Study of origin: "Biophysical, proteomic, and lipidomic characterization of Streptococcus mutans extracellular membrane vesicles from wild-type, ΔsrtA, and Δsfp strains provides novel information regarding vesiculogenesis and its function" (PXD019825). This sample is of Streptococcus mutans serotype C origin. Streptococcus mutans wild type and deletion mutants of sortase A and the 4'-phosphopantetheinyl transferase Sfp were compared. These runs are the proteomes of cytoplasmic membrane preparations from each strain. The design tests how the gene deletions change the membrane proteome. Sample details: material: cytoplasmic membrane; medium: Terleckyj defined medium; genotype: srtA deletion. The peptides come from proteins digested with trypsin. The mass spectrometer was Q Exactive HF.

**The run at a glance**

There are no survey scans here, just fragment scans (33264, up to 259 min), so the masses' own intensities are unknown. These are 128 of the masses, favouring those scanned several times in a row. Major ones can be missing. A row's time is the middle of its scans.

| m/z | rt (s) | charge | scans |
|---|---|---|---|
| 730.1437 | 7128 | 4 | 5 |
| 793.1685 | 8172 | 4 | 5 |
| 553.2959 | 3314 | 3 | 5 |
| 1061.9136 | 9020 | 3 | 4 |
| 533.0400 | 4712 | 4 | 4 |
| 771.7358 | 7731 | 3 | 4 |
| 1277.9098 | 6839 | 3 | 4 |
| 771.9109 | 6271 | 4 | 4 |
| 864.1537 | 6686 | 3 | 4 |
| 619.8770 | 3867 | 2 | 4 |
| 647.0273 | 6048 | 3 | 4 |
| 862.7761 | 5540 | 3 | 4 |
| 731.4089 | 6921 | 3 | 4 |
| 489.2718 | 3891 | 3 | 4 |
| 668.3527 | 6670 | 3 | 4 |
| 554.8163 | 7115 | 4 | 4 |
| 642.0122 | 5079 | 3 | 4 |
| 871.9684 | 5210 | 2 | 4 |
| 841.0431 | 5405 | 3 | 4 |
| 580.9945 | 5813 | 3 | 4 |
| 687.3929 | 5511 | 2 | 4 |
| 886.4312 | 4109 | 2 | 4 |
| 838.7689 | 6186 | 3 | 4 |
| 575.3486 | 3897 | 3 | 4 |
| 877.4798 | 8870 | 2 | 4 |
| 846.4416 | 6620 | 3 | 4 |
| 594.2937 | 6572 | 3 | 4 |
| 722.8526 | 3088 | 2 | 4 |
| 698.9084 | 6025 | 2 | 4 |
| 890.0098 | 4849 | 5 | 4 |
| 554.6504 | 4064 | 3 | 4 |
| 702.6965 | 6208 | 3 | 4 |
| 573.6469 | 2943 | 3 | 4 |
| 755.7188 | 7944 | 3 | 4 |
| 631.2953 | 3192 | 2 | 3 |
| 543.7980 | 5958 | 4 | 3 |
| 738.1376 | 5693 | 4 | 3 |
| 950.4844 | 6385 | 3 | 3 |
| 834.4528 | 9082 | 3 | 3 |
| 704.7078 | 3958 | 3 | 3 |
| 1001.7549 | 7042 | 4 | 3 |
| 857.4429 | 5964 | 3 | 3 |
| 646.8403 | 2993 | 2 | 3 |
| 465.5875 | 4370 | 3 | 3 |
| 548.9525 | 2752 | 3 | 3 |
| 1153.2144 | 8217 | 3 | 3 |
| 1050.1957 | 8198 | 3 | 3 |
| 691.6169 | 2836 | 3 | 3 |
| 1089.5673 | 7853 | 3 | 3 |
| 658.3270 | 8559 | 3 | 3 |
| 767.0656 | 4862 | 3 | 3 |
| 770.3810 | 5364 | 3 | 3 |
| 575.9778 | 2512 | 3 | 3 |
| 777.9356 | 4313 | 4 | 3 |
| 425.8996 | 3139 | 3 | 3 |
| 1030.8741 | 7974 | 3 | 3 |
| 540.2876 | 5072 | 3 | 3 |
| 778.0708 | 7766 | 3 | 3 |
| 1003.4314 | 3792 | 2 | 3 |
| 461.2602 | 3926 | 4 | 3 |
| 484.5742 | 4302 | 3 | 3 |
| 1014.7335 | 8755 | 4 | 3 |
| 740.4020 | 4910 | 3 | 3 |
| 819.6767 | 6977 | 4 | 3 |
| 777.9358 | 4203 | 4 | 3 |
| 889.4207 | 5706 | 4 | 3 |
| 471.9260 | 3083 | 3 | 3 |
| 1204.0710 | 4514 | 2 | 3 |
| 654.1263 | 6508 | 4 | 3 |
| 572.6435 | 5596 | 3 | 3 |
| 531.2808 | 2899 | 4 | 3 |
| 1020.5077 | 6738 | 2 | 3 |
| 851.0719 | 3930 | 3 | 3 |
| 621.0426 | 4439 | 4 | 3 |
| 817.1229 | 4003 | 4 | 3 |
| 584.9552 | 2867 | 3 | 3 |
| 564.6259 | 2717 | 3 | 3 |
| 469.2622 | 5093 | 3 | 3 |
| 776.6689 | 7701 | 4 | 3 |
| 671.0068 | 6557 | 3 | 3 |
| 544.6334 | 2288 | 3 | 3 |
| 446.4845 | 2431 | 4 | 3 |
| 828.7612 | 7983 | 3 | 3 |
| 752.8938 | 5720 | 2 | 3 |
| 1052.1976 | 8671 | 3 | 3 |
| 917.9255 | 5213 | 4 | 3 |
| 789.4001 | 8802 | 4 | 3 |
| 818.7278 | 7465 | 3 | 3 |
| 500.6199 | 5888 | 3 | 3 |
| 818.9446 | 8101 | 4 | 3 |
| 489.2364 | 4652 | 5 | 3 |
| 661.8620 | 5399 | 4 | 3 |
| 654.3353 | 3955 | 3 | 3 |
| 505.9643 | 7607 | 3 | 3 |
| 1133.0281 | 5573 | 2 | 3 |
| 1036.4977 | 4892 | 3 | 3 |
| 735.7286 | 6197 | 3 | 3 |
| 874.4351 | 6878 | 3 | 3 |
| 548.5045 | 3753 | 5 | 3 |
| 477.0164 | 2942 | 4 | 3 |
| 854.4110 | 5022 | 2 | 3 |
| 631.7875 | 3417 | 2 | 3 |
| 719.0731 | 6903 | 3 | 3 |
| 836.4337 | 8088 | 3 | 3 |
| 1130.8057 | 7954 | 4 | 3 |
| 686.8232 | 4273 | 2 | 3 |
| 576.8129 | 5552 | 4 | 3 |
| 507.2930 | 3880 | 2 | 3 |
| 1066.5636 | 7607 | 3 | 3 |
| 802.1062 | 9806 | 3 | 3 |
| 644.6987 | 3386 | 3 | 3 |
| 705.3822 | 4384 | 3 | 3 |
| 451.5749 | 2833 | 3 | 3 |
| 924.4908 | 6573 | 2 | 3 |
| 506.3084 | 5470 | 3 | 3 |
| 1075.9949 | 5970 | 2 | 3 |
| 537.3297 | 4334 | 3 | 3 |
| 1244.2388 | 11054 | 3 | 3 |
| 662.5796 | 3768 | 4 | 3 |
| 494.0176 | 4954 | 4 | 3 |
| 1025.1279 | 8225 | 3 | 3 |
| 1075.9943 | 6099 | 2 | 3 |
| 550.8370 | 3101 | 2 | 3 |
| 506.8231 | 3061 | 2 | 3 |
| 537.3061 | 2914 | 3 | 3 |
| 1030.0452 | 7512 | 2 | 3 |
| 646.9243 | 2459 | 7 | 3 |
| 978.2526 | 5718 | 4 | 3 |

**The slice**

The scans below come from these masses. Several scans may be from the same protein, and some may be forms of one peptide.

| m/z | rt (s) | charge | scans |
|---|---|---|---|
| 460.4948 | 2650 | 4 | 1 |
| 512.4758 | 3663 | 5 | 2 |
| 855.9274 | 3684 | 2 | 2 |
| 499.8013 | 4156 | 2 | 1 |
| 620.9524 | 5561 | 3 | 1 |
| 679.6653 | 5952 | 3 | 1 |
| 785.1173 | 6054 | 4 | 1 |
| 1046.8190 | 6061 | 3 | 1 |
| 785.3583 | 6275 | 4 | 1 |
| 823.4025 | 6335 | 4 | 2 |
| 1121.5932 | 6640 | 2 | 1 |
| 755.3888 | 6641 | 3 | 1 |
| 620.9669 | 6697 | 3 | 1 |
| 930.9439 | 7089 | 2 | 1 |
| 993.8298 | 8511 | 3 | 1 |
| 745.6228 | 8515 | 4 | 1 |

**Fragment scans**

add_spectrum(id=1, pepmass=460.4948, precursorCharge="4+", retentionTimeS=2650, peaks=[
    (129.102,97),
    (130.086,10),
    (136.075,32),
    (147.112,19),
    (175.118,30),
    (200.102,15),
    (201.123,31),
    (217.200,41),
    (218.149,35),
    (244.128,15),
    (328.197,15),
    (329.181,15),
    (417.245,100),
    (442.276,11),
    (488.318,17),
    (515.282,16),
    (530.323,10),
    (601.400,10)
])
Best candidate: KDASLAELHSAADIAQAK
How sure: 0.90
Protein: a variant or close relative of ABC transporter ATP-binding protein (IGS65_003645, A0AAX1K576)
What each peak is: y1 147.11, y2 218.15, y4 417.25, y5 530.32, b2 244.13, b5 515.28, y1-H2O 129.10, y1-NH3 130.09, y2-NH3 201.12, y3-H2O 328.20, y3-NH3 329.18, int(AQ) 200.10

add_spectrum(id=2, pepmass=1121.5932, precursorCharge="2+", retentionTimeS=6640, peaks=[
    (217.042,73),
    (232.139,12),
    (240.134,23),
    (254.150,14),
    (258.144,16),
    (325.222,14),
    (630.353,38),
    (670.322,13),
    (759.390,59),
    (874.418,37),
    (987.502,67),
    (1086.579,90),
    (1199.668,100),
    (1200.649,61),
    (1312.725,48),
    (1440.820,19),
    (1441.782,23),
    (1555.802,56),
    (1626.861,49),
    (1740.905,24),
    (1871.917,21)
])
Best candidate: VGTIMNADQIIVLDEGEIVGR
How sure: 0.99
Protein: ABC transporter ATP-binding protein (IGS65_003645, A0AAX1K576)
What each peak is: y2 232.14, y6 630.35, y7 759.39, y8 874.42, y9 987.50, y10 1086.58, y11 1199.67, y12 1312.73, y13 1440.82, y14 1555.80, y15 1626.86, y16 1740.91, y17 1871.92, b3 258.14, b3-H2O 240.13, b7-NH3 670.32

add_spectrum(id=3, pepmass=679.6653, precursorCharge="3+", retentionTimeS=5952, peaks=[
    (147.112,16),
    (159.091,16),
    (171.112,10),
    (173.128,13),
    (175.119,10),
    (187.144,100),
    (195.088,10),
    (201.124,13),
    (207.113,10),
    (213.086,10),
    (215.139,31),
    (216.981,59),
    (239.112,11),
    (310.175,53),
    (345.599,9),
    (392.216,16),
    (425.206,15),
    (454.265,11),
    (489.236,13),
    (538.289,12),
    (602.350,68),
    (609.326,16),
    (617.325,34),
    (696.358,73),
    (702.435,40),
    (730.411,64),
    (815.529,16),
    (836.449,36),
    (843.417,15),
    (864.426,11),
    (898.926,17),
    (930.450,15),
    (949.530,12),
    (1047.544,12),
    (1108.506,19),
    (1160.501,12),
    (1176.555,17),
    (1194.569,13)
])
Best candidate: KPDIYIFDDSFSALDYK
How sure: 0.99
Protein: ABC transporter ATP-binding protein (IGS65_003645, A0AAX1K576)
What each peak is: y1 147.11, y2 310.18, y3 425.21, y4 538.29, y5 609.33, y6 696.36, y7 843.42, y8 930.45, y10 1160.50, b4 454.27, b5 617.33, b6 730.41, b10 1194.57, b15^2+ 864.43, b10-H2O 1176.56, int(PD) 213.09, int(PDIY) 489.24
Looks chimeric with: VKTDEAWGSLLSFPITSGK (3+, m/z 679.36): y4 392.22, y6 602.35, y8 836.45, y9 949.53

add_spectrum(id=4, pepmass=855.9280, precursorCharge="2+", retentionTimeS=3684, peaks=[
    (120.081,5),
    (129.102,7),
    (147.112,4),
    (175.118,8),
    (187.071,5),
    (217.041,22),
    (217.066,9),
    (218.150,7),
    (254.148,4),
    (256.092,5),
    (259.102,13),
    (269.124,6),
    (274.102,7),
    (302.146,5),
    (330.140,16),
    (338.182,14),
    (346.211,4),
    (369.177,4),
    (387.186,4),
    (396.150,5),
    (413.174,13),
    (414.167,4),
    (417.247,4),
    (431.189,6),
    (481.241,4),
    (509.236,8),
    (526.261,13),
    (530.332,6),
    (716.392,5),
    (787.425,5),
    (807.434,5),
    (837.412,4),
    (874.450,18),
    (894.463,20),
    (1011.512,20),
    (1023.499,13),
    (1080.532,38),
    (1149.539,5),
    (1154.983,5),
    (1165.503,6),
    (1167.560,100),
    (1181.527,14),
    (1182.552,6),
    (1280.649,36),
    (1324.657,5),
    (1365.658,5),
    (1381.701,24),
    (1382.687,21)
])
Compared with scan 1, the neutral mass is about 128.11 Da lighter. The peaks in common include that scan's y1, y2, y4 and y5.
Best candidate: DASLAELHSAADIAQAK
How sure: 0.90
Protein: ABC transporter ATP-binding protein (IGS65_003645, A0AAX1K576)
What each peak is: y1 147.11, y2 218.15, y3 346.21, y4 417.25, y5 530.33, y7 716.39, y8 787.43, y9 874.45, y10 1011.51, b2 187.07, b3 274.10, b4 387.19, b8 837.41, b12 1181.53, b14 1365.66, y1-H2O 129.10, b3-H2O 256.09, b4-H2O 369.18
Looks chimeric with: GSNATISGESLNLEYR (2+, m/z 855.92): y1 175.12, b3 259.10, b4 330.14, y2 338.18, b5 431.19, y6 807.43, y7 894.46, y9 1080.53, y10 1167.56, y11 1280.65, y12 1381.70

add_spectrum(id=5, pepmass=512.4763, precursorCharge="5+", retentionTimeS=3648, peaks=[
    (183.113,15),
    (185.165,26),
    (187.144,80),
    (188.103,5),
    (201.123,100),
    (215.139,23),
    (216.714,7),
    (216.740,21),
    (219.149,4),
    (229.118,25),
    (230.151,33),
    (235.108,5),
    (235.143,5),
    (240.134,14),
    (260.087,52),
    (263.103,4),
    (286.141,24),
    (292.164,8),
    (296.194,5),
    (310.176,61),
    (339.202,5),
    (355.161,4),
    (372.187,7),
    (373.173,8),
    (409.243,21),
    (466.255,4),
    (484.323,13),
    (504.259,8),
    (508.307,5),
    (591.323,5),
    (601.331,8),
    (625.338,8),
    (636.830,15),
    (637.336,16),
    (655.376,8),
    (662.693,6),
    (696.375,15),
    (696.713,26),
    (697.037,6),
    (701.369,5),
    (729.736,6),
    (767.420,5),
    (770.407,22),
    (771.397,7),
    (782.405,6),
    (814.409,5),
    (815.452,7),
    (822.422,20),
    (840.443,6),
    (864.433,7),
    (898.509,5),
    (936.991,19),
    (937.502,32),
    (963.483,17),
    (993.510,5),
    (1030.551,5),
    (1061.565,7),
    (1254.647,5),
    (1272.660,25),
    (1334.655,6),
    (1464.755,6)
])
Best candidate: SGDLVTITKNEKPNYKDFVVYK
How sure: 0.99
Protein: Signal peptidase I (lepB, Q8DTX9)
What each peak is: y2 310.18, y3 409.24, y4 508.31, y5 655.38, y6 770.41, y7 898.51, y8 1061.57, y10 1272.66, y10^2+ 636.83, y13^2+ 822.42, y15^2+ 936.99, y16^3+ 662.69, y17^3+ 696.38, b3 260.09, b4 373.17, y2-H2O 292.16, y10-H2O 1254.65, b4-H2O 355.16, int(GDL) 286.14, int(KNE) 372.19, y10^2+ M+1 637.34, y17^3+ M+1 696.71

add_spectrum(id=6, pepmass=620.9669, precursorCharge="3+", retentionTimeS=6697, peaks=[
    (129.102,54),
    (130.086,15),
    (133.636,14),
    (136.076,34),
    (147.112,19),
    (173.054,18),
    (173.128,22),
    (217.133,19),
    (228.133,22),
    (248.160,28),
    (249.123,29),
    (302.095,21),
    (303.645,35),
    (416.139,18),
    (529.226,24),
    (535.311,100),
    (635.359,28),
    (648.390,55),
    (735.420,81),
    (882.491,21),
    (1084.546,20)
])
Best candidate: N(deam)GENLFTSDFSISSITK
How sure: 0.95
Protein: Signal peptidase I (lepB, Q8DTX9)
What each peak is: y1 147.11, y2 248.16, y5 535.31, y6 648.39, y7 735.42, y8 882.49, y10 1084.55, b2 173.05, b3 302.10, b4 416.14, b5 529.23, y1-H2O 129.10, y1-NH3 130.09, int(NL) 228.13, int(FT) 249.12

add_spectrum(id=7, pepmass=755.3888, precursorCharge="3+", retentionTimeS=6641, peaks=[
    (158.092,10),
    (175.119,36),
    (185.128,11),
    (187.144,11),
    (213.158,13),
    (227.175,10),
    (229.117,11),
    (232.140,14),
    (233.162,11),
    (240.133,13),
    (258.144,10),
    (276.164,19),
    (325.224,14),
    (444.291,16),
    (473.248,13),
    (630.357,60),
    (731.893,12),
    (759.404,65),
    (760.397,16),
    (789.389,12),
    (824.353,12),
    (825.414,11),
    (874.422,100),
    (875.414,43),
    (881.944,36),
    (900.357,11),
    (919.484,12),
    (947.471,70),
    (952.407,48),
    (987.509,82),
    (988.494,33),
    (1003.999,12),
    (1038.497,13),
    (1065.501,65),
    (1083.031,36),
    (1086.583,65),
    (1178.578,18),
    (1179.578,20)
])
Relative to scan 2, the neutral mass is about 21.97 Da heavier. The peaks in common include scan 2's b3, y2, y6, y7, y8, y9 and y10.
Best candidate: VGTIMNADQIIVLDEGEIVGR + a sodium ion in place of a proton (+21.982 Da) (site open)
How sure: 0.90
Protein: ABC transporter ATP-binding protein (IGS65_003645, A0AAX1K576)
What each peak is: y1 175.12, y2 232.14, y4 444.29, y6 630.36, y7 759.40, y8 874.42, y9 987.51, y10 1086.58, y16^2+ 881.94, y17^2+ 947.47, y18^2+ 1004.00, y20^2+ 1083.03, b3 258.14, b8 824.35, b9 952.41, b10 1065.50, b11 1178.58, y1-NH3 158.09, b3-H2O 240.13, int(IV) 213.16, int(II) 227.18, int(LD) 229.12, b11 M+1 1179.58

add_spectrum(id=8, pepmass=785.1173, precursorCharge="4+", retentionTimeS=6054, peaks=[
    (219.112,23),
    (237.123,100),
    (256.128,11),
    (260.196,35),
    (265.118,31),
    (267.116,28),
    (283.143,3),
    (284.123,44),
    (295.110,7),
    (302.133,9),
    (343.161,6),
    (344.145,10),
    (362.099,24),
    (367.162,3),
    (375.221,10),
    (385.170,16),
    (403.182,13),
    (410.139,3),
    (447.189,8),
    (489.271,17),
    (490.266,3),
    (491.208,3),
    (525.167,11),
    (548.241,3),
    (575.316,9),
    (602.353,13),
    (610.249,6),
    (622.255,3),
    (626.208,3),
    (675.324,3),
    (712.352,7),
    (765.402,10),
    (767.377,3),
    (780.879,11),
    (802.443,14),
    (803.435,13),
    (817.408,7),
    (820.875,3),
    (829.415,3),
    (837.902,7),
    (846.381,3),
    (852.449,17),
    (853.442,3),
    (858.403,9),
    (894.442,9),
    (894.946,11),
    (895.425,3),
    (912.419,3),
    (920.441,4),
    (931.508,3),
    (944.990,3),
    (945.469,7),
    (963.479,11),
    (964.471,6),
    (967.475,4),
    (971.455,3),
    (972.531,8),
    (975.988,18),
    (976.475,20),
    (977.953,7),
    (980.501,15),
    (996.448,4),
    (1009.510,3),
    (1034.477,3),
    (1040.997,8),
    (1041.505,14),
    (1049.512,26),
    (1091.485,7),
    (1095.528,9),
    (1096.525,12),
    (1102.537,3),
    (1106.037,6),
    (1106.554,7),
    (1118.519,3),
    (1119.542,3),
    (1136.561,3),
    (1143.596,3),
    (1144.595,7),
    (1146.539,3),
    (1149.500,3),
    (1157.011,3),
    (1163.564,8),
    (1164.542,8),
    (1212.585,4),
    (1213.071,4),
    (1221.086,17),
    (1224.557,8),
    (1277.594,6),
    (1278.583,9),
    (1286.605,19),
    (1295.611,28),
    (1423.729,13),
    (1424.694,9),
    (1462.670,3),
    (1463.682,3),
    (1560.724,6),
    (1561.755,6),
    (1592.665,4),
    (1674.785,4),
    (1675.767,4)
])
Best candidate: DSVTYMDDIFYLNHKAEDQSYINDLK
How sure: 0.99
Protein: Signal peptidase I (lepB, Q8DTX9)
What each peak is: y2 260.20, y3 375.22, y4 489.27, y5 602.35, y6 765.40, y7 852.45, y8 980.50, y9 1095.53, y10 1224.56, y11 1295.61, y12 1423.73, y12^2+ 712.35, y13^2+ 780.88, y14 1674.79, y14^2+ 837.90, y15^2+ 894.44, y16^2+ 975.99, y17^2+ 1049.51, y18^2+ 1106.04, y19^2+ 1163.56, y20^2+ 1221.09, y21^2+ 1286.61, y22^3+ 912.42, b3 302.13, b4 403.18, y8-NH3 963.48, y11-H2O 1277.59, y11-NH3 1278.58, y16-NH3^2+ 967.48, y17-NH3^2+ 1041.00, y20-NH3^2+ 1212.59, b3-H2O 284.12, b4-H2O 385.17, b5-H2O 548.24, int(TY-CO) 237.12, int(TY) 265.12, int(YM-CO) 267.12, int(YM) 295.11, int(IND) 343.16, int(DDI) 344.15, int(MDD) 362.10, int(YMD) 410.14, y15^2+ M+1 894.95, y17-NH3^2+ M+1 1041.51, y9 M+1 1096.53

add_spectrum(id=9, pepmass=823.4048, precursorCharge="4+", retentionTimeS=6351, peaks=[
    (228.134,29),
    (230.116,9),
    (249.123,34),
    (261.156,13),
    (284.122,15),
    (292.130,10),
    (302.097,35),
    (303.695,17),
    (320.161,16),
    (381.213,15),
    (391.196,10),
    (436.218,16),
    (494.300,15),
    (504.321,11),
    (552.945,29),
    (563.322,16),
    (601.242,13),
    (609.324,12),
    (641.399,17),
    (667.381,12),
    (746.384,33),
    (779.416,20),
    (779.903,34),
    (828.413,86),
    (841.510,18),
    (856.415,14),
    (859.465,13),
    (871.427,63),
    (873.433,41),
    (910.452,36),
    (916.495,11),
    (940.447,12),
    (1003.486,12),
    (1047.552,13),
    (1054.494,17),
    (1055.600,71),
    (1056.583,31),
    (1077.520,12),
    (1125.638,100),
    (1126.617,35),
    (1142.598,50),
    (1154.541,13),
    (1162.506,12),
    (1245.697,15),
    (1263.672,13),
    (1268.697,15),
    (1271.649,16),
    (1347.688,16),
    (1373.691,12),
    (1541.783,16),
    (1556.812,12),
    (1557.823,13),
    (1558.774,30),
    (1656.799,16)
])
Best candidate: SKGYLEFDNVTFAYPGETESPVLHDISFK
How sure: 0.90
Protein: ABC transporter ATP-binding protein (IGS65_003645, A0AAX1K576)
What each peak is: y3 381.21, y4 494.30, y5 609.32, y6 746.38, y7 859.47, y9 1055.60, y11 1271.65, y14 1558.77, y14^2+ 779.90, y15^2+ 828.41, b4 436.22, b8 940.45, b9 1054.49, int(PGE) 284.12, int(TFA) 320.16, int(PGETES) 601.24

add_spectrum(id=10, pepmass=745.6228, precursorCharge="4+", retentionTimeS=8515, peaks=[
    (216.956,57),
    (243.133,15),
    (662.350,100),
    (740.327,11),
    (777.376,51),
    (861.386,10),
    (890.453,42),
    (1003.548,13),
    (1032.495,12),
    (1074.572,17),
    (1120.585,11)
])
Best candidate: MGSTAVDMIKNDSELELAALLDPFAAEK
How sure: 0.90
Protein: 4-hydroxy-tetrahydrodipicolinate reductase (dapB, Q8DUL9)
What each peak is: y6 662.35, y7 777.38, y8 890.45, y9 1003.55, y10 1074.57, b14^2+ 740.33, b16^2+ 861.39, int(EL) 243.13

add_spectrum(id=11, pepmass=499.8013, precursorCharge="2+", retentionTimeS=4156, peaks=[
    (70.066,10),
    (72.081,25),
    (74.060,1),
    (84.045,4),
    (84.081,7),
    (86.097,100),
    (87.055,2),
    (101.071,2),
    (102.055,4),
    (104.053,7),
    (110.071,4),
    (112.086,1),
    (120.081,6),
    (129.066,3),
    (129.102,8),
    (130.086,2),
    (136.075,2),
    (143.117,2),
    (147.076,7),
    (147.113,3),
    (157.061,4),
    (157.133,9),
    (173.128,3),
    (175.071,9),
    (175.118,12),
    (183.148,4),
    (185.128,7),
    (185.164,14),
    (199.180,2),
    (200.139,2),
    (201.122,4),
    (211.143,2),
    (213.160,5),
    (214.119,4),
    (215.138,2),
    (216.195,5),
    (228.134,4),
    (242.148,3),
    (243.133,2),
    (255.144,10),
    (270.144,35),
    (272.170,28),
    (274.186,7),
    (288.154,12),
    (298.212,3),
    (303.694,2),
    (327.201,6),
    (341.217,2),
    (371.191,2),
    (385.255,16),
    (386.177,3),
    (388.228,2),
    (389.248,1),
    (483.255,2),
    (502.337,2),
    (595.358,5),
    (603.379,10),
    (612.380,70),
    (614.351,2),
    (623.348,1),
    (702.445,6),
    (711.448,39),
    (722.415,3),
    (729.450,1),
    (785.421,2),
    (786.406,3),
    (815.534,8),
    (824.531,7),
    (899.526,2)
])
Best candidate: SSLVNLIPR
How sure: 0.99
Protein: ABC transporter ATP-binding protein (IGS65_003645, A0AAX1K576)
What each peak is: y1 175.12, y2 272.17, y3 385.26, y5 612.38, y6 711.45, y7 824.53, b2 175.07, b3 288.15, b6 614.35, y2-NH3 255.14, y5-NH3 595.36, b2-H2O 157.06, b3-H2O 270.14, b5-H2O 483.26, a2 147.08, int(SL-CO) 173.13, int(IP-CO) 183.15, int(LV-CO) 185.16, int(NL-CO) 200.14, int(SL) 201.12, int(IP) 211.14, int(LV) 213.16, int(VN) 214.12, int(NL) 228.13, int(LVN) 327.20, int(NLI) 341.22, imm. P 70.07, imm. V 72.08, imm. L/I 86.10, imm. N 87.06, imm. R-NH3 112.09

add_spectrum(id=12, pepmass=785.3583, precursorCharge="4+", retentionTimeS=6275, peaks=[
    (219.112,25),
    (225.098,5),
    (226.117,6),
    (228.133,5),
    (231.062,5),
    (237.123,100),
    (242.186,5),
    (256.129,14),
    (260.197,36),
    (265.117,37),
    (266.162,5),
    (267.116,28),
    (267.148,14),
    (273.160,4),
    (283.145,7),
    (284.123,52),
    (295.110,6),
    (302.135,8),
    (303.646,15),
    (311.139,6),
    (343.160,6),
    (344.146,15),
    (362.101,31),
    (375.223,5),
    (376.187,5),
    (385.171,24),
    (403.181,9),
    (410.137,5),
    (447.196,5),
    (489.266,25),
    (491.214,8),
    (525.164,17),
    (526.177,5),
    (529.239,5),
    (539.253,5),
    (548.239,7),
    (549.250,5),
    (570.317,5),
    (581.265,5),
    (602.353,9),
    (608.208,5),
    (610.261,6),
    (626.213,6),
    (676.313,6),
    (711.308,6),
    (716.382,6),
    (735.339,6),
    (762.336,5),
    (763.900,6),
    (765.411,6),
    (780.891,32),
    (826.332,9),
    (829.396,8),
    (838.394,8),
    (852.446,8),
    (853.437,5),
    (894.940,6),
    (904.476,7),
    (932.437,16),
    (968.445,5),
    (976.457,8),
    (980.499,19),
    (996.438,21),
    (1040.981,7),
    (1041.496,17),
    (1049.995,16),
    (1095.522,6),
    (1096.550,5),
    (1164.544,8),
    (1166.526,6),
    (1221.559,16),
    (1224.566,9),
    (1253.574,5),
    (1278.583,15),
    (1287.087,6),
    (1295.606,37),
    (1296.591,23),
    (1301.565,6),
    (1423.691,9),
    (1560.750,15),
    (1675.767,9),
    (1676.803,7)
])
Compared with scan 8, this peptide measures about 0.96 Da heavier. The peaks in common include scan 8's y5, y6, y7, y8, y9, y10, y11 and y13^2+. Moved by the same mass, divided by the ion's charge: that scan's y14 to 1675.77, y14^2+ to 838.39, y15^2+ to 894.94, y16^2+ to 976.46, y17^2+ to 1050.00.
Best candidate: DSVTYMDDIFYLN(deam)HKAEDQSYINDLK
How sure: 0.98
Protein: Signal peptidase I (lepB, Q8DTX9)
What each peak is: y2 260.20, y3 375.22, y4 489.27, y5 602.35, y6 765.41, y7 852.45, y8 980.50, y9 1095.52, y10 1224.57, y11 1295.61, y12 1423.69, y13 1560.75, y13^2+ 780.89, y14 1675.77, y14^2+ 838.39, y15^2+ 894.94, y16^2+ 976.46, y17^2+ 1050.00, y20^2+ 1221.56, y21^2+ 1287.09, b3 302.14, b4 403.18, y2-H2O 242.19, y9-H2O^2+ 539.25, y11-NH3 1278.58, y14-H2O^2+ 829.40, y17-H2O^2+ 1040.98, y17-NH3^2+ 1041.50, b3-H2O 284.12, b4-H2O 385.17, b5-H2O 548.24, int(IN) 228.13, int(DD) 231.06, int(TY-CO) 237.12, int(TY) 265.12, int(HK) 266.16, int(YM-CO) 267.12, int(FY-CO) 283.15, int(YM) 295.11, int(FY) 311.14, int(IND) 343.16, int(DDI) 344.15, int(MDD) 362.10, int(DIF) 376.19, int(YMD) 410.14, int(DDIF) 491.21, int(YMDD) 525.16, int(YLN(deam)H) 529.24

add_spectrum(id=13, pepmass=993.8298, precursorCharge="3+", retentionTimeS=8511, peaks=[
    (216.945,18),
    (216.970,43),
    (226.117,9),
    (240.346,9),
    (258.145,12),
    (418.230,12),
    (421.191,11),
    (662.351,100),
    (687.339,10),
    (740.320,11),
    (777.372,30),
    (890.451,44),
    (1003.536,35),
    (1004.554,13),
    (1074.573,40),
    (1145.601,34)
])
The same neutral mass as scan 10, in a different charge state and at about the same time. Recurring here: that scan's b14^2+, y6, y7, y8, y9 and y10.
Best candidate: MGSTAVDMIKNDSELELAALLDPFAAEK
How sure: 0.90
Protein: 4-hydroxy-tetrahydrodipicolinate reductase (dapB, Q8DUL9)
What each peak is: y4 418.23, y6 662.35, y7 777.37, y8 890.45, y9 1003.54, y10 1074.57, y11 1145.60, b14^2+ 740.32, y2-H2O 258.15

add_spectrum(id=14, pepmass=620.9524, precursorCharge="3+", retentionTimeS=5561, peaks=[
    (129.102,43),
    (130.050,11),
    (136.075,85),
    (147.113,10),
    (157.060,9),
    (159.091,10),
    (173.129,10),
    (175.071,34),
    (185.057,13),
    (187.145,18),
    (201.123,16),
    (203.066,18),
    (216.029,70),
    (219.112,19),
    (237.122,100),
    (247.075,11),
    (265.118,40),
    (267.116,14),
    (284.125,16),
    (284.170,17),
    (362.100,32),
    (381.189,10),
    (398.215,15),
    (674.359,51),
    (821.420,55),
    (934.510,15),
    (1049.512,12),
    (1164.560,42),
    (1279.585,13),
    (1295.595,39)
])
Best candidate: DSVTYMDDIFYLNHK
How sure: 0.99
Protein: Signal peptidase I (lepB, Q8DTX9)
What each peak is: y1 147.11, y2 284.17, y3 398.22, y5 674.36, y6 821.42, y7 934.51, y9 1164.56, y10 1295.60, b2 203.07, y1-H2O 129.10, y3-NH3 381.19, b2-H2O 185.06, b3-H2O 284.13, a2 175.07, int(VT-CO) 173.13, int(VT) 201.12, int(TY-CO) 237.12, int(MD) 247.08, int(TY) 265.12, int(MDD) 362.10, imm. Y 136.08

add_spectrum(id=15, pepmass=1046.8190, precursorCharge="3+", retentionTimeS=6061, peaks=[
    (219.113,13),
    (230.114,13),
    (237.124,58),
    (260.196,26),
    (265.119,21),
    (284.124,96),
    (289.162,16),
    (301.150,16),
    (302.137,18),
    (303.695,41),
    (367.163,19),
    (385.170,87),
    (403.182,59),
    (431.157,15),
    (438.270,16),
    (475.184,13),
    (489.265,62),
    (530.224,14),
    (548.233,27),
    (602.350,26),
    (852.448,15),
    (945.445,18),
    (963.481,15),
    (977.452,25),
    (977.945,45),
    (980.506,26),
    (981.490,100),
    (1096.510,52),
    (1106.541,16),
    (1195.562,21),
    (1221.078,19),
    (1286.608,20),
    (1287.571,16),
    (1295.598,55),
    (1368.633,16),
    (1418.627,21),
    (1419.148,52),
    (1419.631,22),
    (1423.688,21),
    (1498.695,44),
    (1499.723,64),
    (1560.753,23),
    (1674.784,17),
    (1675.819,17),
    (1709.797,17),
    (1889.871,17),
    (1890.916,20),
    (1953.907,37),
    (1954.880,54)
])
Best candidate: DSVTYMDDIFYLNHKAEDQSYINDLK with an M+1 precursor
How sure: 0.85
Other candidates: DSVTYMDDIFYLN(deam)HKAEDQSYINDLK (0.10)
The extra dalton could be deamidation or an isotope peak.
Protein: Signal peptidase I (lepB, Q8DTX9)
What each peak is under the best match: y2 260.20, y4 489.27, y5 602.35, y7 852.45, y8 980.51, y11 1295.60, y12 1423.69, y13 1560.75, y14 1674.78, y20^2+ 1221.08, y21^2+ 1286.61, b3 302.14, b4 403.18, y8-NH3 963.48, b3-H2O 284.12, b4-H2O 385.17, b5-H2O 548.23, int(MDDI) 475.18

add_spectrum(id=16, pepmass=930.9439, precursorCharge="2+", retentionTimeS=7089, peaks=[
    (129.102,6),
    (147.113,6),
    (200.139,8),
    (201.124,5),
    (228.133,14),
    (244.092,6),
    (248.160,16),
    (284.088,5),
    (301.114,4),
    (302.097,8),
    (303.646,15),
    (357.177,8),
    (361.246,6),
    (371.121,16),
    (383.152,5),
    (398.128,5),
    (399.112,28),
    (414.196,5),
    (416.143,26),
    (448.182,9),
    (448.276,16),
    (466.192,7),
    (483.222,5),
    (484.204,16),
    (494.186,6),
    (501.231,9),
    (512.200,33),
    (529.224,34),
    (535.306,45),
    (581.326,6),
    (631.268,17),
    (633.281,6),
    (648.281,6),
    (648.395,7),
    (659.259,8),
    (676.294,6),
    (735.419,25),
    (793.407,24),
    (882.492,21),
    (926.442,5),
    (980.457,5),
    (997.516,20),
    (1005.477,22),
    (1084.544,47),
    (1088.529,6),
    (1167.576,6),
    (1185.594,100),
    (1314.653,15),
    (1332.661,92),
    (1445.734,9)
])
Same neutral mass as scan 6, in a different charge state, but 7 min later. Recurring here: that scan's b5, y1, y2, y5, y6, y7, y8 and y10.
Best candidate: N(deam)GENLFTSDFSISSITK
How sure: 0.90
Other candidates: NGEN(deam)LFTSDFSISSITK (0.05)
The peaks do not settle the modification site.
Protein: Signal peptidase I (lepB, Q8DTX9)
What each peak is under the best match: y1 147.11, y2 248.16, y3 361.25, y4 448.28, y5 535.31, y6 648.40, y7 735.42, y8 882.49, y9 997.52, y10 1084.54, y11 1185.59, y12 1332.66, y13 1445.73, b3 302.10, b4 416.14, b5 529.22, b6 676.29, y1-H2O 129.10, y11-H2O 1167.58, y12-H2O 1314.65, b3-H2O 284.09, b4-H2O 398.13, b4-NH3 399.11, b5-NH3 512.20, b6-NH3 659.26, a5 501.23, int(NL-CO) 200.14, int(SI) 201.12, int(NL) 228.13, int(EN) 244.09, int(GEN) 301.11, int(ENL) 357.18, int(GENL) 414.20

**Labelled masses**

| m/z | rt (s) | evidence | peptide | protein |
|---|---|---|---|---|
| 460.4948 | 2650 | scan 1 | KDASLAELHSAADIAQAK | a variant or close relative of ABC transporter ATP-binding protein (A0AAX1K576) |
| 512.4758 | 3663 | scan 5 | SGDLVTITKNEKPNYKDFVVYK | lepB |
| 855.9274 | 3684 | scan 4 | DASLAELHSAADIAQAK | ABC transporter ATP-binding protein (A0AAX1K576) |
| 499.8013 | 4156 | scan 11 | SSLVNLIPR | ABC transporter ATP-binding protein (A0AAX1K576) |
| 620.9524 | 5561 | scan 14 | DSVTYMDDIFYLNHK | lepB |
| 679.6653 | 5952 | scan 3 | KPDIYIFDDSFSALDYK | ABC transporter ATP-binding protein (A0AAX1K576) |
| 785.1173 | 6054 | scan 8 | DSVTYMDDIFYLNHKAEDQSYINDLK | lepB |
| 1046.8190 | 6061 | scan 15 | DSVTYMDDIFYLNHKAEDQSYINDLK with an M+1 precursor | lepB |
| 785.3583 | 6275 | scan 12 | DSVTYMDDIFYLN(deam)HKAEDQSYINDLK | lepB |
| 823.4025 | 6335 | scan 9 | SKGYLEFDNVTFAYPGETESPVLHDISFK | ABC transporter ATP-binding protein (A0AAX1K576) |
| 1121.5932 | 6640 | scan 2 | VGTIMNADQIIVLDEGEIVGR | ABC transporter ATP-binding protein (A0AAX1K576) |
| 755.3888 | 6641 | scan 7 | VGTIMNADQIIVLDEGEIVGR + a sodium ion in place of a proton (+21.982 Da) (site open) | ABC transporter ATP-binding protein (A0AAX1K576) |
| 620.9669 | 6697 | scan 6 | N(deam)GENLFTSDFSISSITK | lepB |
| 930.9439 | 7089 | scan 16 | N(deam)GENLFTSDFSISSITK (site uncertain) | lepB |
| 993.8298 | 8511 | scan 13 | MGSTAVDMIKNDSELELAALLDPFAAEK | dapB |
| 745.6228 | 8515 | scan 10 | MGSTAVDMIKNDSELELAALLDPFAAEK | dapB |

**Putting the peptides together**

- Scans 1, 2, 3, 4, 7, 9 and 11: 6 peptides of ABC transporter ATP-binding protein (IGS65_003645, A0AAX1K576) or of its close relatives.
- Scans 5, 6, 8, 12, 14, 15 and 16: 4 peptides of Signal peptidase I (lepB, Q8DTX9). These scans cover residues 44-65, 81-106 and 113-129 of its 184 residues.